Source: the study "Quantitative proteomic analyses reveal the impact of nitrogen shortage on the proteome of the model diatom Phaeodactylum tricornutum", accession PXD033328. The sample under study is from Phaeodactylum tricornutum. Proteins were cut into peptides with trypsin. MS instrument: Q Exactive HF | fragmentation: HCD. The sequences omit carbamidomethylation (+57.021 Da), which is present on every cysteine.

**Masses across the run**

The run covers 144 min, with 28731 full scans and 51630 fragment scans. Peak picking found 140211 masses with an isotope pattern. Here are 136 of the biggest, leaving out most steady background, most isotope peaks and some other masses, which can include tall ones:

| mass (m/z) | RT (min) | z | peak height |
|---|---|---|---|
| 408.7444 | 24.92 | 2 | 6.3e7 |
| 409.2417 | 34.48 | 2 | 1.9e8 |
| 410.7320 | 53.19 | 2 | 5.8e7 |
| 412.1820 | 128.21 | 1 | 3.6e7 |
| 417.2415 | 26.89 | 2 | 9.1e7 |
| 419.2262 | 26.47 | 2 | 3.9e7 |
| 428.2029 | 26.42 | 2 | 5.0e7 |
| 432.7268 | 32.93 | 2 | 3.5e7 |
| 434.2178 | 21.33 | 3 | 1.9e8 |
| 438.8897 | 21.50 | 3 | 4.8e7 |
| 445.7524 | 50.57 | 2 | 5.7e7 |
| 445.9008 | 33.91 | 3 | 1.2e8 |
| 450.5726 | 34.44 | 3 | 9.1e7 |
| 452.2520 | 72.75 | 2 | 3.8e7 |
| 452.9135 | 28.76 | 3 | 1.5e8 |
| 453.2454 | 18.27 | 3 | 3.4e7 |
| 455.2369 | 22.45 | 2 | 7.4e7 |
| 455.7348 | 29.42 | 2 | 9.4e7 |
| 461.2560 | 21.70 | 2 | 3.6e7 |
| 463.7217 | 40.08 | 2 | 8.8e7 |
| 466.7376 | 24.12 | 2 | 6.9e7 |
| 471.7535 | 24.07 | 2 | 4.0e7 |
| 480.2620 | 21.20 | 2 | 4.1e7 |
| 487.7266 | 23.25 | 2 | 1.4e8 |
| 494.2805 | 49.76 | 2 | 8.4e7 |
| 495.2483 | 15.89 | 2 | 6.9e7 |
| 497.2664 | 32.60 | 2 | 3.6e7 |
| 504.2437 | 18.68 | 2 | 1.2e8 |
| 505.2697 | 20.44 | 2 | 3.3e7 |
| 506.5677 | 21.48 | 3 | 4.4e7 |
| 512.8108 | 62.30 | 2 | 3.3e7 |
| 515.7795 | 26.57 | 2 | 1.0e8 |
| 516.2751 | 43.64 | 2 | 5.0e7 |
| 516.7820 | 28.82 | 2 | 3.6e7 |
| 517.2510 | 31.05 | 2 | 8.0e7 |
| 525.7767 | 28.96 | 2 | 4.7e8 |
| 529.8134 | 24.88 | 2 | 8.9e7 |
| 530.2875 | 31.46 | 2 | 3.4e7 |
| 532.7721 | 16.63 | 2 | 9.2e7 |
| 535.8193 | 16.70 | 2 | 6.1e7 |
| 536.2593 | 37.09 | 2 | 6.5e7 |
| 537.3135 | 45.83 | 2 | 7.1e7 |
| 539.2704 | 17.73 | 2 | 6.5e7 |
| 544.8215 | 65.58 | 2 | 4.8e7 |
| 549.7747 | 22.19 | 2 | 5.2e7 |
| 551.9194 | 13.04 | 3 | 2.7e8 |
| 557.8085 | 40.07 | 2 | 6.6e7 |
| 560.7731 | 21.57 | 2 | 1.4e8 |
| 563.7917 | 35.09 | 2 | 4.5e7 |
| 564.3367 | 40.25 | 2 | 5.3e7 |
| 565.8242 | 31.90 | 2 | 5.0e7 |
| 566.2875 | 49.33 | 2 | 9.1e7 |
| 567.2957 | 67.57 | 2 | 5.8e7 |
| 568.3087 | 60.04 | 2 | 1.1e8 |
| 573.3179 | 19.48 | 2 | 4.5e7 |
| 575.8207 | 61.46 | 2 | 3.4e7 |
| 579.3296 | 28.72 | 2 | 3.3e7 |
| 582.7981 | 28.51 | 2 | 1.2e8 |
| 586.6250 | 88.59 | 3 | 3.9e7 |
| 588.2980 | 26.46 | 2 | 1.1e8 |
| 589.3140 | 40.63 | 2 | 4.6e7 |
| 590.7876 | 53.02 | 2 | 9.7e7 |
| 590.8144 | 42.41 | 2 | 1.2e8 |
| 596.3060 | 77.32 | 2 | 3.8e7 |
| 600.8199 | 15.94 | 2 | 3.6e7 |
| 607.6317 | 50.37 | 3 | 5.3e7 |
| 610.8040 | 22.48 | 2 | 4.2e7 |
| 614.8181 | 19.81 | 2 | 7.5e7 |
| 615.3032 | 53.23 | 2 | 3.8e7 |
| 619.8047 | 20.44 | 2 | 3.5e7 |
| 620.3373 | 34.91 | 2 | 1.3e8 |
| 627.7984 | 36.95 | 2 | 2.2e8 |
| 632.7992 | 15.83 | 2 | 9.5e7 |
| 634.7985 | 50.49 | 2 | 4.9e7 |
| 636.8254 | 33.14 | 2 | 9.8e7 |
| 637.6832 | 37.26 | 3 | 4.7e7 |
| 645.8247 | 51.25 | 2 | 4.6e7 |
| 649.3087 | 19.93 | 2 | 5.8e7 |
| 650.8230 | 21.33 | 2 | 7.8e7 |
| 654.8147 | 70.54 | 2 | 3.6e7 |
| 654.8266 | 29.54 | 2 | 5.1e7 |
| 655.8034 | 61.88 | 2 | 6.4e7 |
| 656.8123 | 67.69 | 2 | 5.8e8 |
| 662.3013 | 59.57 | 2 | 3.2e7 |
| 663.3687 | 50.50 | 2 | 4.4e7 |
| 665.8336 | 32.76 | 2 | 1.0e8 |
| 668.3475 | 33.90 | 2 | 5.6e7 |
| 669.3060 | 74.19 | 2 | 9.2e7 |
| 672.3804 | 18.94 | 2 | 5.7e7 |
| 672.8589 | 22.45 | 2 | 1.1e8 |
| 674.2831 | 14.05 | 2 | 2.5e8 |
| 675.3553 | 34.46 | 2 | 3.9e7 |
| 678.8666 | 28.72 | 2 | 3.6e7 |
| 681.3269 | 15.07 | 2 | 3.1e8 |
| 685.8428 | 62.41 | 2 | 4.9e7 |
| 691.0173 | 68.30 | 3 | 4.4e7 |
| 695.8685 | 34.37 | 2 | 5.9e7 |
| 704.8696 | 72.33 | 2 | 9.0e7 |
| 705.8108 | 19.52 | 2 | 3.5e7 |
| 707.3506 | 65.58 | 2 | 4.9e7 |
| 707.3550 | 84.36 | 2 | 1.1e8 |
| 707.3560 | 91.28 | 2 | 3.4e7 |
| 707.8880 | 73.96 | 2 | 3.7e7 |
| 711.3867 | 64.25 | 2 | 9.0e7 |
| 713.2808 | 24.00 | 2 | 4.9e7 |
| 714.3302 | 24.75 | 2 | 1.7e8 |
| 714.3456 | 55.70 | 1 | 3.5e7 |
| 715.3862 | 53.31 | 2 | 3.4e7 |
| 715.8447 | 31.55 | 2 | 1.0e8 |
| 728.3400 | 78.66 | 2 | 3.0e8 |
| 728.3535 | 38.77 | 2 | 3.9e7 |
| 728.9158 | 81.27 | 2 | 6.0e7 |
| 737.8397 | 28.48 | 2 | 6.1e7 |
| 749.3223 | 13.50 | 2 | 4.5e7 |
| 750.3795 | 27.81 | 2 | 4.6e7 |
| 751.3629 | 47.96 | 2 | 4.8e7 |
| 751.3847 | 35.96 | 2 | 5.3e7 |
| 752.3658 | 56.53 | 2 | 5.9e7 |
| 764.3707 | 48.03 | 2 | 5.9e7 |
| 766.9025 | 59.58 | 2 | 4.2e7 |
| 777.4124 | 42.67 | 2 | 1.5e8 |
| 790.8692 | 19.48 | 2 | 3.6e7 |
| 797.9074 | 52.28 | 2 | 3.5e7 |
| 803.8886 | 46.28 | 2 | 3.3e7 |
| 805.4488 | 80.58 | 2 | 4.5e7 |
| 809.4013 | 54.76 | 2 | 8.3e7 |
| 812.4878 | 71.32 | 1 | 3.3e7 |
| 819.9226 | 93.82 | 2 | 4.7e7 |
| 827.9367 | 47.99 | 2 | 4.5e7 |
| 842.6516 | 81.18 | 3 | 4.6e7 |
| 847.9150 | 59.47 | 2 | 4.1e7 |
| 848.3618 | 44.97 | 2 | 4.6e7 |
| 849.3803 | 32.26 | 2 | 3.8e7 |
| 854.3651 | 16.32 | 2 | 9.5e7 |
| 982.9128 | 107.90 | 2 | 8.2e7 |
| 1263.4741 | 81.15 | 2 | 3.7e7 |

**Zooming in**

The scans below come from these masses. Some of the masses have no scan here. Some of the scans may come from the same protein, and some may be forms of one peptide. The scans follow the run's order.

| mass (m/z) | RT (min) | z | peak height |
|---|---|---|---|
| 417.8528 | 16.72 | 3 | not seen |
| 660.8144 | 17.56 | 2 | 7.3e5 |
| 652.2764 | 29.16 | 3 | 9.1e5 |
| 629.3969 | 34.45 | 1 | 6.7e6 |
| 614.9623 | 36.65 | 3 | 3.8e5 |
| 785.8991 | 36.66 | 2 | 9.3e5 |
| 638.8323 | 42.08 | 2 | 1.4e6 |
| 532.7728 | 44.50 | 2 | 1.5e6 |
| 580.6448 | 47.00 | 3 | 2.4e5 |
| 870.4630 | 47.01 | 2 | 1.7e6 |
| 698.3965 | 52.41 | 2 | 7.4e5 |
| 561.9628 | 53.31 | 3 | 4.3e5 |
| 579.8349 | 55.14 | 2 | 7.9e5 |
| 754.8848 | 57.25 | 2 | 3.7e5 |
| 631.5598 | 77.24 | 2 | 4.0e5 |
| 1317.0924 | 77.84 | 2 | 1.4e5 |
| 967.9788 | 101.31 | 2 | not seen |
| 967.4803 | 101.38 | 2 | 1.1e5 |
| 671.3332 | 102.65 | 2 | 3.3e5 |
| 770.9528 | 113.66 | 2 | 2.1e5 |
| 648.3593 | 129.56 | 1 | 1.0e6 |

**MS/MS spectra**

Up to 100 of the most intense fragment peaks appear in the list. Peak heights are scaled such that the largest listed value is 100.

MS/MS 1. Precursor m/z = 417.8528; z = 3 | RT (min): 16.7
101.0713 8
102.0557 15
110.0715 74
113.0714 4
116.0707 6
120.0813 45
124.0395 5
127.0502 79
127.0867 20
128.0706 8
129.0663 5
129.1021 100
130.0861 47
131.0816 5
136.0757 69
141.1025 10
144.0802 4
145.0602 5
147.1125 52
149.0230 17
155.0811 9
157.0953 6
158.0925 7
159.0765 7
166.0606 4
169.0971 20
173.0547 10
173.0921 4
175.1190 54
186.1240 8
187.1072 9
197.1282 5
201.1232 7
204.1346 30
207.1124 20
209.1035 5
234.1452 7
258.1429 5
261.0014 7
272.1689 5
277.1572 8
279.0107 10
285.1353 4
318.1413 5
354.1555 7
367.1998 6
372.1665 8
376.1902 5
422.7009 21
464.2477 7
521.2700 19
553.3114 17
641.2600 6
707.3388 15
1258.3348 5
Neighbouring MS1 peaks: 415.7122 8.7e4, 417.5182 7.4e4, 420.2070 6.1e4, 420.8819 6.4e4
Best match: GDSFHADGPYGK with an M+1 precursor (prob. 0.99)
Explained peaks: y1 (147.1125), y2 (204.1346), y3 (367.1998), y4 (464.2477), y5 (521.2700), y7 (707.3388), y8^2+ (422.7009), b2 (173.0547), y1-H2O (129.1021), y1-NH3 (130.0861), y2-H2O (186.1240), y2-NH3 (187.1072), a2 (145.0602), int GP-CO (127.0867), int GP (155.0811), int HA (209.1035), int FH (285.1353), int SFH-H2O (354.1555), int SFH (372.1665), Imm-H (110.0715), Imm-F (120.0813), Imm-Y (136.0757)

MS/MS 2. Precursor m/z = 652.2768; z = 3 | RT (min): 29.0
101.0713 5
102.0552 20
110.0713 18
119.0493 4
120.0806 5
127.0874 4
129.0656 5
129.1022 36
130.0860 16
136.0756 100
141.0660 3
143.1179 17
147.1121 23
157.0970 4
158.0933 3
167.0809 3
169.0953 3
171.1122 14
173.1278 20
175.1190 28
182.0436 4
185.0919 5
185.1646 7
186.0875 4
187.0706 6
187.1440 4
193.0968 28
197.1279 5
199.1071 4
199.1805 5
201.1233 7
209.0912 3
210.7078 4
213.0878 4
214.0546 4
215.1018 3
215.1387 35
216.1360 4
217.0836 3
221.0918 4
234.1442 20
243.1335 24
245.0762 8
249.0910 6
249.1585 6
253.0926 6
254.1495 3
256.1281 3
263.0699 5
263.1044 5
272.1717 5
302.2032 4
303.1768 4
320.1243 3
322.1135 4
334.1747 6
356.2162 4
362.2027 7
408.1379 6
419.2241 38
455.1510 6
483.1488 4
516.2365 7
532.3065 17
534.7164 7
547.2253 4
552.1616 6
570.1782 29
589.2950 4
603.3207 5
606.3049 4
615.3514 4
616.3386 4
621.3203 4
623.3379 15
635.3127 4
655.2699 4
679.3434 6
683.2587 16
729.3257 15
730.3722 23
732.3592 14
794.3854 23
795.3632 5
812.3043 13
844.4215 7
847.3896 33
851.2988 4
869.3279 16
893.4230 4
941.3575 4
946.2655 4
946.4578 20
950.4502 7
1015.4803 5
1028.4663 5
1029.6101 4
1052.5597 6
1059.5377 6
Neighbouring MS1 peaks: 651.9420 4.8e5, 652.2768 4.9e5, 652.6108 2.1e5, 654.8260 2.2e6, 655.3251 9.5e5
Best match: SDHDDLEGAGYDM[Oxidation]IGGASK with an M+1 precursor (prob. 0.99)
Explained peaks: y1 (147.1121), y2 (234.1442), y4 (362.2027), y5 (419.2241), y6 (532.3065), y7 (679.3434), b4 (455.1510), b5 (570.1782), b6 (683.2587), b7 (812.3043), b8 (869.3279), y1-H2O (129.1022), y1-NH3 (130.0860), y2-H2O (216.1360), y8-CH4SO (730.3722), y10-CH4SO (950.4502), b3-H2O (322.1135), b5-H2O (552.1616), a6 (655.2699), int GAG (186.0875), int DHDD (483.1488), Imm-E (102.0552), Imm-H (110.0713), Imm-Y (136.0756)

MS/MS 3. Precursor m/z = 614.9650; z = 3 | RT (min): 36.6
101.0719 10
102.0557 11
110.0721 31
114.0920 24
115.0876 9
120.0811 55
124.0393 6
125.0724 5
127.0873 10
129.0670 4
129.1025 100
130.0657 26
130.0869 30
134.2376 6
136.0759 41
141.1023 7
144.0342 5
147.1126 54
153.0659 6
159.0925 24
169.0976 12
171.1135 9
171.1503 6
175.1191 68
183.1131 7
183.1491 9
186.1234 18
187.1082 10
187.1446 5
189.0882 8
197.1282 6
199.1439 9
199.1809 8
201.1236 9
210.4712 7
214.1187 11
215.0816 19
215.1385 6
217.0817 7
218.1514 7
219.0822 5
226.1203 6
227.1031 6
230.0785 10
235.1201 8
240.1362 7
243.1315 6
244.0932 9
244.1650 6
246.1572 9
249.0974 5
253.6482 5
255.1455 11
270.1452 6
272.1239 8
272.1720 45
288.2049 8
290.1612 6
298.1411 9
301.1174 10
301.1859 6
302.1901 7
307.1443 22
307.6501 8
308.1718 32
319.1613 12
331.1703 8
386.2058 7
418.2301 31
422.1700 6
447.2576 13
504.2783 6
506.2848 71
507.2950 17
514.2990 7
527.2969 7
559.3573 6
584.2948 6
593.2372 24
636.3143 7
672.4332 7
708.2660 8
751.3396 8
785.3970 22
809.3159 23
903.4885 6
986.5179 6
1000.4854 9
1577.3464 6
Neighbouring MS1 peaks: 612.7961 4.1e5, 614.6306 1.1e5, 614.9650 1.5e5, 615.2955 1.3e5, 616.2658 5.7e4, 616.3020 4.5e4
Best match: GIHPIVDSTLTDGNDCK with an M+1 precursor (prob. 0.99)
Explained peaks: y1 (147.1126), y2 (307.1443), y3 (422.1700), y5 (593.2372), y6 (708.2660), y7 (809.3159), b2 (171.1135), b3 (308.1718), y1-H2O (129.1025), y1-NH3 (130.0869), b3-H2O (290.1612), Imm-H (110.0721)

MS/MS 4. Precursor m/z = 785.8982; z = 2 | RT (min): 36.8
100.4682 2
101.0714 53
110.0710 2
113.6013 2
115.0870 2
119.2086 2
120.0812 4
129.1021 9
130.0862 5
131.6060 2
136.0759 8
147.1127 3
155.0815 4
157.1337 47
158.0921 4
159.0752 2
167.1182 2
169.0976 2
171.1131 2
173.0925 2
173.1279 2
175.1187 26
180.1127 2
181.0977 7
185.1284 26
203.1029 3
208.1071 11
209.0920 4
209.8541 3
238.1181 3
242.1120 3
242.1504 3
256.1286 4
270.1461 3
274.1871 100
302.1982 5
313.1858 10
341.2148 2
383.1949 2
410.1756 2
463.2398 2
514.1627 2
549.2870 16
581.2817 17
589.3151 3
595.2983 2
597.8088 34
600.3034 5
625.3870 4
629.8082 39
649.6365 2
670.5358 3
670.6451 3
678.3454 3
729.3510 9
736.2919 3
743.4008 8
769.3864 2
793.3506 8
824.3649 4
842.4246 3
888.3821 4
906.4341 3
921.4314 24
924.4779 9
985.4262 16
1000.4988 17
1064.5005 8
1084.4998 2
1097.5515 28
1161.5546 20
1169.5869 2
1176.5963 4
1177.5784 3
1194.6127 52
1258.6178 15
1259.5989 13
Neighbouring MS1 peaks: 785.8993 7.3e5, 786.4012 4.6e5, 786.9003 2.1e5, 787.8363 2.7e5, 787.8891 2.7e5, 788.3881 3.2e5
Best match: ALQPPGTLEM[Oxidation]QDVR (prob. 0.99)
Explained peaks: y1 (175.1187), y2 (274.1871), y6 (793.3506), y7 (906.4341), y9 (1064.5005), y10 (1161.5546), y10^2+ (581.2817), y11 (1258.6178), y11^2+ (629.8082), b2 (185.1284), b3 (313.1858), y1-NH3 (158.0921), y6-CH4SO (729.3510), y9-CH4SO (1000.4988), y10-CH4SO (1097.5515), y11-CH4SO (1194.6127), y11-CH4SO^2+ (597.8088), b2-H2O (167.1182), a2 (157.1337), int PG (155.0815), int GT (159.0752), int PGT-H2O (238.1181), int LQ (242.1504), int PGT (256.1286), Imm-Q (101.0714)

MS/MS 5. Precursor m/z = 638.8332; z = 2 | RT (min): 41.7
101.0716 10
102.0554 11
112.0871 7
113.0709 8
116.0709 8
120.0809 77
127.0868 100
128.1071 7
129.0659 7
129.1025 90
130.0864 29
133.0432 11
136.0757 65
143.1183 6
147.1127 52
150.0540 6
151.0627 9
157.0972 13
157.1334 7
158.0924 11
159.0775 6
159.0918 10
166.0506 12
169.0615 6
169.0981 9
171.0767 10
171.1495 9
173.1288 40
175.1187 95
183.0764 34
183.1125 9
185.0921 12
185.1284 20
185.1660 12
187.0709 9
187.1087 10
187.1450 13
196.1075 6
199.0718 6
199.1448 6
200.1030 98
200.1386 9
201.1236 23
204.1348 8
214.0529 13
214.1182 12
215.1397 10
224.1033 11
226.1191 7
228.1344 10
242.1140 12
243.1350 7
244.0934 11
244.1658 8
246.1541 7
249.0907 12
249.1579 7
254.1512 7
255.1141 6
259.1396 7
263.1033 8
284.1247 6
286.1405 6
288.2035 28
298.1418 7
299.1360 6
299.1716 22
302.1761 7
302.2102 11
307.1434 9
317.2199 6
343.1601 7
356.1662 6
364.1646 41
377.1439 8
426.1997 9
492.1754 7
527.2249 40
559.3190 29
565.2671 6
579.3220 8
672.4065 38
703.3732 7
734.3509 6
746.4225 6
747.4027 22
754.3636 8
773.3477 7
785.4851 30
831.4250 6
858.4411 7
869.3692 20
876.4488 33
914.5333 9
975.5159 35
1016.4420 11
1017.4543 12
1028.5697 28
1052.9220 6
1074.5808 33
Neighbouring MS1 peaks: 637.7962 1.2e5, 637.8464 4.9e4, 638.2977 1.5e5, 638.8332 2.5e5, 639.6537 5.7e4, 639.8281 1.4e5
Best match: TM[Oxidation]NEIILAAER (prob. 0.99)
Explained peaks: y1 (175.1187), y5 (559.3190), y6 (672.4065), y7 (785.4851), y8 (914.5333), y9 (1028.5697), b2 (249.0907), b4 (492.1754), b7 (831.4250), y1-NH3 (158.0924), b2-CH4SO (185.0921), b3-CH4SO (299.1360), Imm-E (102.0554), Imm-R-NH3 (112.0871)

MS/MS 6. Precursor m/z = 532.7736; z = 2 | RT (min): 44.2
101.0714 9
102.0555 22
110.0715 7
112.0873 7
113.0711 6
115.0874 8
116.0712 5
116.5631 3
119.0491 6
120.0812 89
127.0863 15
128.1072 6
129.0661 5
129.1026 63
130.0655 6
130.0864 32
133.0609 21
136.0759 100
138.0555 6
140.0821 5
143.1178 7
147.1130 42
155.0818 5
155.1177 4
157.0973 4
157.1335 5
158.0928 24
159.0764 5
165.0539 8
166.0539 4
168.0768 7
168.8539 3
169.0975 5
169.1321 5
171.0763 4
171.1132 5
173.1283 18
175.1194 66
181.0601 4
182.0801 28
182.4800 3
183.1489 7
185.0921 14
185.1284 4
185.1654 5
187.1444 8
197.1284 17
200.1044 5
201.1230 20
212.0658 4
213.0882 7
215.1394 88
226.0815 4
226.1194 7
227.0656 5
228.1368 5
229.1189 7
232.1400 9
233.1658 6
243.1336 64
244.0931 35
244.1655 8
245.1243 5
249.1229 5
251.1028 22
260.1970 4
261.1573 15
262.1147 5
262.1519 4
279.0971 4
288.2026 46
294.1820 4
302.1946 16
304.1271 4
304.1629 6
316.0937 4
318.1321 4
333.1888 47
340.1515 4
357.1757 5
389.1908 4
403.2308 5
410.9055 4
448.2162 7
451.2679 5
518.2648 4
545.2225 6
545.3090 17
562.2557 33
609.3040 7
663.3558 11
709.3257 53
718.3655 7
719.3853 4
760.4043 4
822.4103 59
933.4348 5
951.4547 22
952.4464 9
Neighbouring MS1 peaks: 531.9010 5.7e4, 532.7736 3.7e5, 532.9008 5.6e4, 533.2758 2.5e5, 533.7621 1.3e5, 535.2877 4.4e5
Best match: IELFNDASR (prob. 0.99)
Explained peaks: y1 (175.1194), y2 (262.1519), y3 (333.1888), y4 (448.2162), y5 (562.2557), y6 (709.3257), y7 (822.4103), y8 (951.4547), b2 (243.1336), y1-NH3 (158.0928), y2-NH3 (245.1243), y8-H2O (933.4348), a2 (215.1394), Imm-E (102.0555), Imm-R-NH3 (112.0873), Imm-F (120.0812)

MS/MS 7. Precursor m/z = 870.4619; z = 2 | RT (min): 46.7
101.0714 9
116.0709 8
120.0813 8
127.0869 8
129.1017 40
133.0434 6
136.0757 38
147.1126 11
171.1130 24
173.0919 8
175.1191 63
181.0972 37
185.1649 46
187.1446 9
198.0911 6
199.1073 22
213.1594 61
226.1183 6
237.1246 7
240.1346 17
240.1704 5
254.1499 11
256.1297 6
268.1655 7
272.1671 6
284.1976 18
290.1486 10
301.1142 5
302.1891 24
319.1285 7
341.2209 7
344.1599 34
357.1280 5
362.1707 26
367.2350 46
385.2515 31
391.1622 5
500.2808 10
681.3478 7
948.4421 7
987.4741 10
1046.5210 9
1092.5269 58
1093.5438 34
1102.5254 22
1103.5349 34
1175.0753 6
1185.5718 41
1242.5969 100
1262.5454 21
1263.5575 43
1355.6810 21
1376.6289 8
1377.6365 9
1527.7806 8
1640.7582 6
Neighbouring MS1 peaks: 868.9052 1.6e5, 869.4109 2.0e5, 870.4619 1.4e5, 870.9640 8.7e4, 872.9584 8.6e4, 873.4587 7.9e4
Best match: IVATIGPTSEQEEPLR (prob. 0.99)
Explained peaks: y1 (175.1191), y8 (987.4741), y10 (1185.5718), y11 (1242.5969), y14 (1527.7806), b2 (213.1594), b3 (284.1976), b4 (385.2515), b13 (1355.6810), b4-H2O (367.2350), a2 (185.1649), int GPT (256.1297), int IGP (268.1655), Imm-Q (101.0714)

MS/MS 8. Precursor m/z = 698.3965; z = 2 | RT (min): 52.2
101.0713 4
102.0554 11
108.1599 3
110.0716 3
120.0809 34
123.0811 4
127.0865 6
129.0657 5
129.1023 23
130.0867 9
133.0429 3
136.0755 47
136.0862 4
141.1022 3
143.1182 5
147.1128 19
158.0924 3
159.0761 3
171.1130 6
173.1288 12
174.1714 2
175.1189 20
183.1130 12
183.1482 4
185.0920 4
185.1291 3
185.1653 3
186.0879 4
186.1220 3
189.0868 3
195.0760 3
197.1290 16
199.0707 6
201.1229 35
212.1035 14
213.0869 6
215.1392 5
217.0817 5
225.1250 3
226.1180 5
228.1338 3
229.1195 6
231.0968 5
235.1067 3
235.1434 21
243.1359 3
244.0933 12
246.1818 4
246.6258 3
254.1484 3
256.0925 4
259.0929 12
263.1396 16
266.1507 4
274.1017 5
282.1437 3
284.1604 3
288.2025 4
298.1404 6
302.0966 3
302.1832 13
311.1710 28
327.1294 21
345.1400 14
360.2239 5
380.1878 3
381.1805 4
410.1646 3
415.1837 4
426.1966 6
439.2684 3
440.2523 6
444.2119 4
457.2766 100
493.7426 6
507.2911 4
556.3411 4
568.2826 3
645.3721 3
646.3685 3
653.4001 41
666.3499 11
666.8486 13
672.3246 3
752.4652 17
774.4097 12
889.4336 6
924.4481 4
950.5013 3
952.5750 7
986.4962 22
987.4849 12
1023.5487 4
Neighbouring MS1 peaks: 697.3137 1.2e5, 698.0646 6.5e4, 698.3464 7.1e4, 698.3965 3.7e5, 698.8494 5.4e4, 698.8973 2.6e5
Best match: AGDTVTVVPVPNVK (prob. 0.99)
Explained peaks: y1 (147.1128), y2 (246.1818), y3 (360.2239), y4 (457.2766), y5 (556.3411), y6 (653.4001), y7 (752.4652), y9 (952.5750), b2 (129.0657), b3 (244.0933), b4 (345.1400), b5 (444.2119), y1-H2O (129.1023), y1-NH3 (130.0867), y4-H2O (439.2684), y4-NH3 (440.2523), b4-H2O (327.1294), b5-H2O (426.1966), a2 (101.0713), int GDT-H2O (256.0925), int GDT (274.1017), int VPN (311.1710), int PVPNV (507.2911)

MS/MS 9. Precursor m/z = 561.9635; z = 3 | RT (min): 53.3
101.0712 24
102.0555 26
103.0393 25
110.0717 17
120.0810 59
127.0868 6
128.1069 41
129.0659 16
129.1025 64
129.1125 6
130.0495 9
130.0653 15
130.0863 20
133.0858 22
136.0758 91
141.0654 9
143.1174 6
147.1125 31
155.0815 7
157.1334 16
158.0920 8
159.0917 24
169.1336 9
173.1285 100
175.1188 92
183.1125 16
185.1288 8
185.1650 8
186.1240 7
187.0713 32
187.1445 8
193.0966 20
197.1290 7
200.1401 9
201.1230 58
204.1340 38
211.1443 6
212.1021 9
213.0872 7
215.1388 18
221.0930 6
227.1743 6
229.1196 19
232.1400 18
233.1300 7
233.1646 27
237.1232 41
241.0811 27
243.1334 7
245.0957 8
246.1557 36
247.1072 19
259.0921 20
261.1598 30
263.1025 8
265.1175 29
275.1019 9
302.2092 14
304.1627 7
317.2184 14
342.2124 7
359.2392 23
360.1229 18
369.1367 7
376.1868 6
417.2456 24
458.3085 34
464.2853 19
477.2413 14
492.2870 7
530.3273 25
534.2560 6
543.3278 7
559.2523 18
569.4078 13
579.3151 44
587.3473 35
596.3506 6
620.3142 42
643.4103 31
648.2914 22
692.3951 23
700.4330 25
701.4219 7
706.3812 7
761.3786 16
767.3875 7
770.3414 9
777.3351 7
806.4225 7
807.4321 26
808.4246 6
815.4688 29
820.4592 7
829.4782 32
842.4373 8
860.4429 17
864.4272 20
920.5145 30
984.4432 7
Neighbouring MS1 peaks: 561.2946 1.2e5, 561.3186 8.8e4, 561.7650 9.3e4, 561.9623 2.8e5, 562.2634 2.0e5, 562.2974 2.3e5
Best match: KAPM[Oxidation]DPNVDLEVLAR (prob. 0.99)
Explained peaks: y1 (175.1188), y2 (246.1557), y3 (359.2392), y4 (458.3085), y5 (587.3473), y6 (700.4330), y7 (815.4688), b2 (200.1401), b5 (559.2523), b7 (770.3414), b9 (984.4432), y1-NH3 (158.0920), y3-NH3 (342.2124), b2-NH3 (183.1125), parent^2+ (842.4373), Imm-E (102.0555), Imm-R (129.1125)

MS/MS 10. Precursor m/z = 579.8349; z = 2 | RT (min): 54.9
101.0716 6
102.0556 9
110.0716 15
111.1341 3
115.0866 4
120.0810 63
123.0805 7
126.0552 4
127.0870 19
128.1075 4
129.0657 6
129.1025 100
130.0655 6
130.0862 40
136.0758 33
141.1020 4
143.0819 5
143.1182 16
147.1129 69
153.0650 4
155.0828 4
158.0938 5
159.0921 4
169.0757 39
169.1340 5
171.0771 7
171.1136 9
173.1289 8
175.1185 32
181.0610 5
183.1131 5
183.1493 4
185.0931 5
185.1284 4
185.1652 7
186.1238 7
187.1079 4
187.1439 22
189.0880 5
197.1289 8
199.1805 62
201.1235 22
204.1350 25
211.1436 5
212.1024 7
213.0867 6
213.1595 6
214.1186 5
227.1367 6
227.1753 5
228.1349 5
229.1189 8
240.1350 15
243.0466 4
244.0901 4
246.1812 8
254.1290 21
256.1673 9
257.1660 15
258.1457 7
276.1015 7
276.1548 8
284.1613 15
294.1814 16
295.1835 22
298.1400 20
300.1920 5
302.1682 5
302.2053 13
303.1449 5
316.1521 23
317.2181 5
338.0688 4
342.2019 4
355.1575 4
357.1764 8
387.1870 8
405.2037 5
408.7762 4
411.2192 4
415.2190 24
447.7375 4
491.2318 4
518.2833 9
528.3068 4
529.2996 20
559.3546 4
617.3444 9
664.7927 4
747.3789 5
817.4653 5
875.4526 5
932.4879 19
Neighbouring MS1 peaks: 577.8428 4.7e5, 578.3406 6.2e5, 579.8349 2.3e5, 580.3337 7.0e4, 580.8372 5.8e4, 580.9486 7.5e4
Best match: ILDSIVIEEK (prob. 0.99)
Explained peaks: y1 (147.1129), y2 (276.1548), y4 (518.2833), y5 (617.3444), y7 (817.4653), y8 (932.4879), b2 (227.1753), b3 (342.2019), y1-H2O (129.1025), y1-NH3 (130.0862), y2-H2O (258.1457), y3-H2O (387.1870), b4-H2O (411.2192), a2 (199.1805), int LDS-H2O (298.1400), int SIV (300.1920), int LDS (316.1521), int DSIV (415.2190), Imm-E (102.0556)

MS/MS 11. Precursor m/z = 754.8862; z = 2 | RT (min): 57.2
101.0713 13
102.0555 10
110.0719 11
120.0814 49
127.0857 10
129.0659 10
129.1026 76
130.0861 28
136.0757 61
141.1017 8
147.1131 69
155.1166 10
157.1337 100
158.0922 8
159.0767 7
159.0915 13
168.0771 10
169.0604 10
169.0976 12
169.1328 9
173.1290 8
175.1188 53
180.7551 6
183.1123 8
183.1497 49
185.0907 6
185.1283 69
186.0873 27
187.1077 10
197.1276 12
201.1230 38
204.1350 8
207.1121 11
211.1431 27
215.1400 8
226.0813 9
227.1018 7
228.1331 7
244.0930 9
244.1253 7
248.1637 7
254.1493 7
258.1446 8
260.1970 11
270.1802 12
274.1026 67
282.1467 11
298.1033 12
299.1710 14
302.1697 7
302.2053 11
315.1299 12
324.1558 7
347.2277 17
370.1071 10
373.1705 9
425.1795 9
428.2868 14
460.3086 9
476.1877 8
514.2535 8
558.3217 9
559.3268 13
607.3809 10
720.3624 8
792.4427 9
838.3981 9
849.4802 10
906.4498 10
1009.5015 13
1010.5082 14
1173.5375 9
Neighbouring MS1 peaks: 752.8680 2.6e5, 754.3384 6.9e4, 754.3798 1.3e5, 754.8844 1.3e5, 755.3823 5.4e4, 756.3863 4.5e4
Best match: AIANECGANFISIK with an M+1 precursor (prob. 0.98)
Explained peaks: y1 (147.1131), y2 (260.1970), y3 (347.2277), y4 (460.3086), y5 (607.3809), y8 (849.4802), y9 (1009.5015), b2 (185.1283), y1-H2O (129.1026), y1-NH3 (130.0861), a2 (157.1337), int IAN (299.1710), int ANE (315.1299), Imm-E (102.0555), Imm-F (120.0814), y9 isotope (1010.5082)

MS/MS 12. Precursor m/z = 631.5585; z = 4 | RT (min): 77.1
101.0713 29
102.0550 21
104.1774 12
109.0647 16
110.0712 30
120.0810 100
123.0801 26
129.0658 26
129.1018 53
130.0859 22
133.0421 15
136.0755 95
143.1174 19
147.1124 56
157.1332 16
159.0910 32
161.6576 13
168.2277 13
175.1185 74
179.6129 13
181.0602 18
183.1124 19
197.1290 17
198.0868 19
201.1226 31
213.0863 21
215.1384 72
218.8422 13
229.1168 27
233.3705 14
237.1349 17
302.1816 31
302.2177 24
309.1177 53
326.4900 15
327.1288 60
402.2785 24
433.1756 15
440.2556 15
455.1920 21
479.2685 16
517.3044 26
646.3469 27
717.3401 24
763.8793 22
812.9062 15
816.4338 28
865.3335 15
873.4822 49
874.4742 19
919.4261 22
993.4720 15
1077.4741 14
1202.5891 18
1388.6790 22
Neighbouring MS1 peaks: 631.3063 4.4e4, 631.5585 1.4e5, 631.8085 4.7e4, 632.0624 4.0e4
Best match: ESQVEIPDVHWDDVGGLEDVKR with an M+1 precursor (prob. 0.90)
Explained peaks: y1 (175.1185), y3 (402.2785), y4 (517.3044), y5 (646.3469), y8 (873.4822), y11 (1202.5891), y12 (1388.6790), y14^2+ (812.9062), b3-H2O (327.1288), a1 (102.0550), Imm-Q (101.0713), Imm-H (110.0712), Imm-W (159.0910)

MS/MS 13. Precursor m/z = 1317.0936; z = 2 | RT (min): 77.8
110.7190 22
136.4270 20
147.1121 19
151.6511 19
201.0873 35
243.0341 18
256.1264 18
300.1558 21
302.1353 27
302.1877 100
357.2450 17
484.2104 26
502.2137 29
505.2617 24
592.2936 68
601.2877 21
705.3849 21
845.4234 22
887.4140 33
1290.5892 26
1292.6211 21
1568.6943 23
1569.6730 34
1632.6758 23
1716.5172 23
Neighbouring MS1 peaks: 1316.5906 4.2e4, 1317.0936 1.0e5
Best match: AEVSDVTNAIYDGADCVM[Oxidation]LSGETAK with an M+1 precursor (prob. 0.90)
Explained peaks: y1 (147.1121), y5 (505.2617), y6 (592.2936), y7 (705.3849), y15 (1632.6758), b2 (201.0873), b3 (300.1558), b5 (502.2137), b6 (601.2877), b9 (887.4140), y15-CH4SO (1568.6943), b5-H2O (484.2104), int VSD (302.1353)

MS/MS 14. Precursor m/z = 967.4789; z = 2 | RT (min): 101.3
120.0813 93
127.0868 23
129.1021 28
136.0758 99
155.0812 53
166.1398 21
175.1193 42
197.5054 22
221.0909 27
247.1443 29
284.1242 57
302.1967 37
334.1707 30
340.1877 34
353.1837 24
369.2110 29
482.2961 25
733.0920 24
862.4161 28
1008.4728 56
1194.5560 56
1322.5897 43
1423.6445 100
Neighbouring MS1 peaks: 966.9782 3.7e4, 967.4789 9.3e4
Best match: GPELLTQWFGESEANVR with an M+1 precursor (prob. 0.90)
Explained peaks: y1 (175.1193), y9 (1008.4728), y10 (1194.5560), y11 (1322.5897), y12 (1423.6445), b2 (155.0812), b3 (284.1242), a2 (127.0868), int PEL (340.1877), Imm-F (120.0813)

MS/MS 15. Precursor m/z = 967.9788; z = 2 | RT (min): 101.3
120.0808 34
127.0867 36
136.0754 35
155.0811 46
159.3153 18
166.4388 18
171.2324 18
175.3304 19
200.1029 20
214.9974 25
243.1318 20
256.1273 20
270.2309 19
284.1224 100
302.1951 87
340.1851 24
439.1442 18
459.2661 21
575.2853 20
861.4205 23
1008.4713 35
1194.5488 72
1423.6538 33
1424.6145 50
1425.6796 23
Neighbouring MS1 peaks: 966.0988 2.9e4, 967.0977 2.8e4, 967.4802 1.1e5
Best match: GPELLTQWFGESEANVR with an M+2 precursor (prob. 0.90)
Explained peaks: y4 (459.2661), y9 (1008.4713), y10 (1194.5488), y12 (1423.6538), b2 (155.0811), b3 (284.1224), a2 (127.0867), a3 (256.1273), int EL (243.1318), int PEL (340.1851), Imm-F (120.0808)

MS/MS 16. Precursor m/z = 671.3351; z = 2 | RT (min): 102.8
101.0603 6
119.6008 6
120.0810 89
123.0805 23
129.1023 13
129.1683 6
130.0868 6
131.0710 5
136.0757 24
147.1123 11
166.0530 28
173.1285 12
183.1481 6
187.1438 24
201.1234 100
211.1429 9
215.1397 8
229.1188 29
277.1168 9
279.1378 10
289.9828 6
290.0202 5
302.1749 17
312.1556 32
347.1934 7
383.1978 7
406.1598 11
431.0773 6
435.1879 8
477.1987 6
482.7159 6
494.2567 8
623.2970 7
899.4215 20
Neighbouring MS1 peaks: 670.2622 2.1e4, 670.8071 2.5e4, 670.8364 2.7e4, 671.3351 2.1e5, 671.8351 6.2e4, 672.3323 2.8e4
Best match: DLTLFEEFAEK (prob. 0.99)
Explained peaks: y1 (147.1123), y3 (347.1934), y4 (494.2567), y5 (623.2970), y5^2+ (312.1556), y7 (899.4215), b2 (229.1188), y1-H2O (129.1023), y1-NH3 (130.0868), a2 (201.1234), a3 (302.1749), int LT-CO (187.1438), int LT (215.1397), int FE (277.1168), int FEE (406.1598), int EEFA (477.1987), Imm-F (120.0810)

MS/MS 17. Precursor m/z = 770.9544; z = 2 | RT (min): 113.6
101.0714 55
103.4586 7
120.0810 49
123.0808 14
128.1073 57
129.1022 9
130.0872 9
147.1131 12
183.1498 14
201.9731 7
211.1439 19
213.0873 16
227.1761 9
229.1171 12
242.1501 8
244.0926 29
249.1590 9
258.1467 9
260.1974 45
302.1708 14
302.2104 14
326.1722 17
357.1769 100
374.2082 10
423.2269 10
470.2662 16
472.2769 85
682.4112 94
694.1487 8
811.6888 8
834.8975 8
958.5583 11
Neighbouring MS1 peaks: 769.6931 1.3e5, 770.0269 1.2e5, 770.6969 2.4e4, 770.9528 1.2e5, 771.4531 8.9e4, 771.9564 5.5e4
Best match: LDQLIYIPLPDLK (prob. 0.99)
Explained peaks: y1 (147.1131), y2 (260.1974), y4 (472.2769), y6 (682.4112), y8 (958.5583), b2 (229.1171), b3 (357.1769), b4 (470.2662), y1-H2O (129.1022), y1-NH3 (130.0872), int IP-CO (183.1498), int IP (211.1439), int PD (213.0873), int LI (227.1761), int QL (242.1501), int DQ (244.0926), int LPD (326.1722), int YIP (374.2082), int PLPD (423.2269), Imm-Q (101.0714)

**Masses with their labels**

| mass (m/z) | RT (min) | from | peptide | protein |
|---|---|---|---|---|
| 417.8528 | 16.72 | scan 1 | GDSFHADGPYGK with an M+1 precursor | sCdc48 |
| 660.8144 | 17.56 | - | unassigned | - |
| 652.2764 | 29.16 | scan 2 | SDHDDLEGAGYDM[Oxidation]IGGASK with an M+1 precursor | sCdc48 |
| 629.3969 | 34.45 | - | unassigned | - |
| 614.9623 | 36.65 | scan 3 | GIHPIVDSTLTDGNDCK with an M+1 precursor | PK6 |
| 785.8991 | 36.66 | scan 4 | ALQPPGTLEM[Oxidation]QDVR | PK6 |
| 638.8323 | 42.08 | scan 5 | TM[Oxidation]NEIILAAER | PK6 |
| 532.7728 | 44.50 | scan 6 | IELFNDASR | PK6 |
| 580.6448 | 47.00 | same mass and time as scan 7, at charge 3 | IVATIGPTSEQEEPLR | PK6 |
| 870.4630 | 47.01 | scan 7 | IVATIGPTSEQEEPLR | PK6 |
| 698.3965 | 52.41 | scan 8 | AGDTVTVVPVPNVK | sCdc48 |
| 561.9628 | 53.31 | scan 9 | KAPM[Oxidation]DPNVDLEVLAR | sCdc48 |
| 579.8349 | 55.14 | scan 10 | ILDSIVIEEK | sCdc48 |
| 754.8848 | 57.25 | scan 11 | AIANECGANFISIK with an M+1 precursor | sCdc48 |
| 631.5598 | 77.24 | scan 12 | ESQVEIPDVHWDDVGGLEDVKR with an M+1 precursor | sCdc48 |
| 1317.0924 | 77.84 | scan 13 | AEVSDVTNAIYDGADCVM[Oxidation]LSGETAK with an M+1 precursor | PK6 |
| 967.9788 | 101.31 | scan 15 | GPELLTQWFGESEANVR with an M+2 precursor | sCdc48 |
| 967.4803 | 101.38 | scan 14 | GPELLTQWFGESEANVR with an M+1 precursor | sCdc48 |
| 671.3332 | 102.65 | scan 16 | DLTLFEEFAEK | sCdc48 |
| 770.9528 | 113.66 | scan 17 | LDQLIYIPLPDLK | sCdc48 |
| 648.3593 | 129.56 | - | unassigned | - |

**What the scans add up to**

- Scans 1, 2, 8, 9, 10, 11, 12, 14, 15, 16 and 17: 10 peptides of Cell division cycle protein 48 (sCdc48, B7G1T3). These scans cover residues 216-229, 272-283, 320-338, 572-581, 597-618, 661-691, 770-782, 794-808 and 884-894 of its 930 residues.
- Scans 3, 4, 5, 6, 7 and 13: 6 peptides of Pyruvate kinase (PK6, B7GBB9). These scans cover residues 61-76, 111-124, 158-166, 375-399, 409-419 and 501-517 of its 556 residues.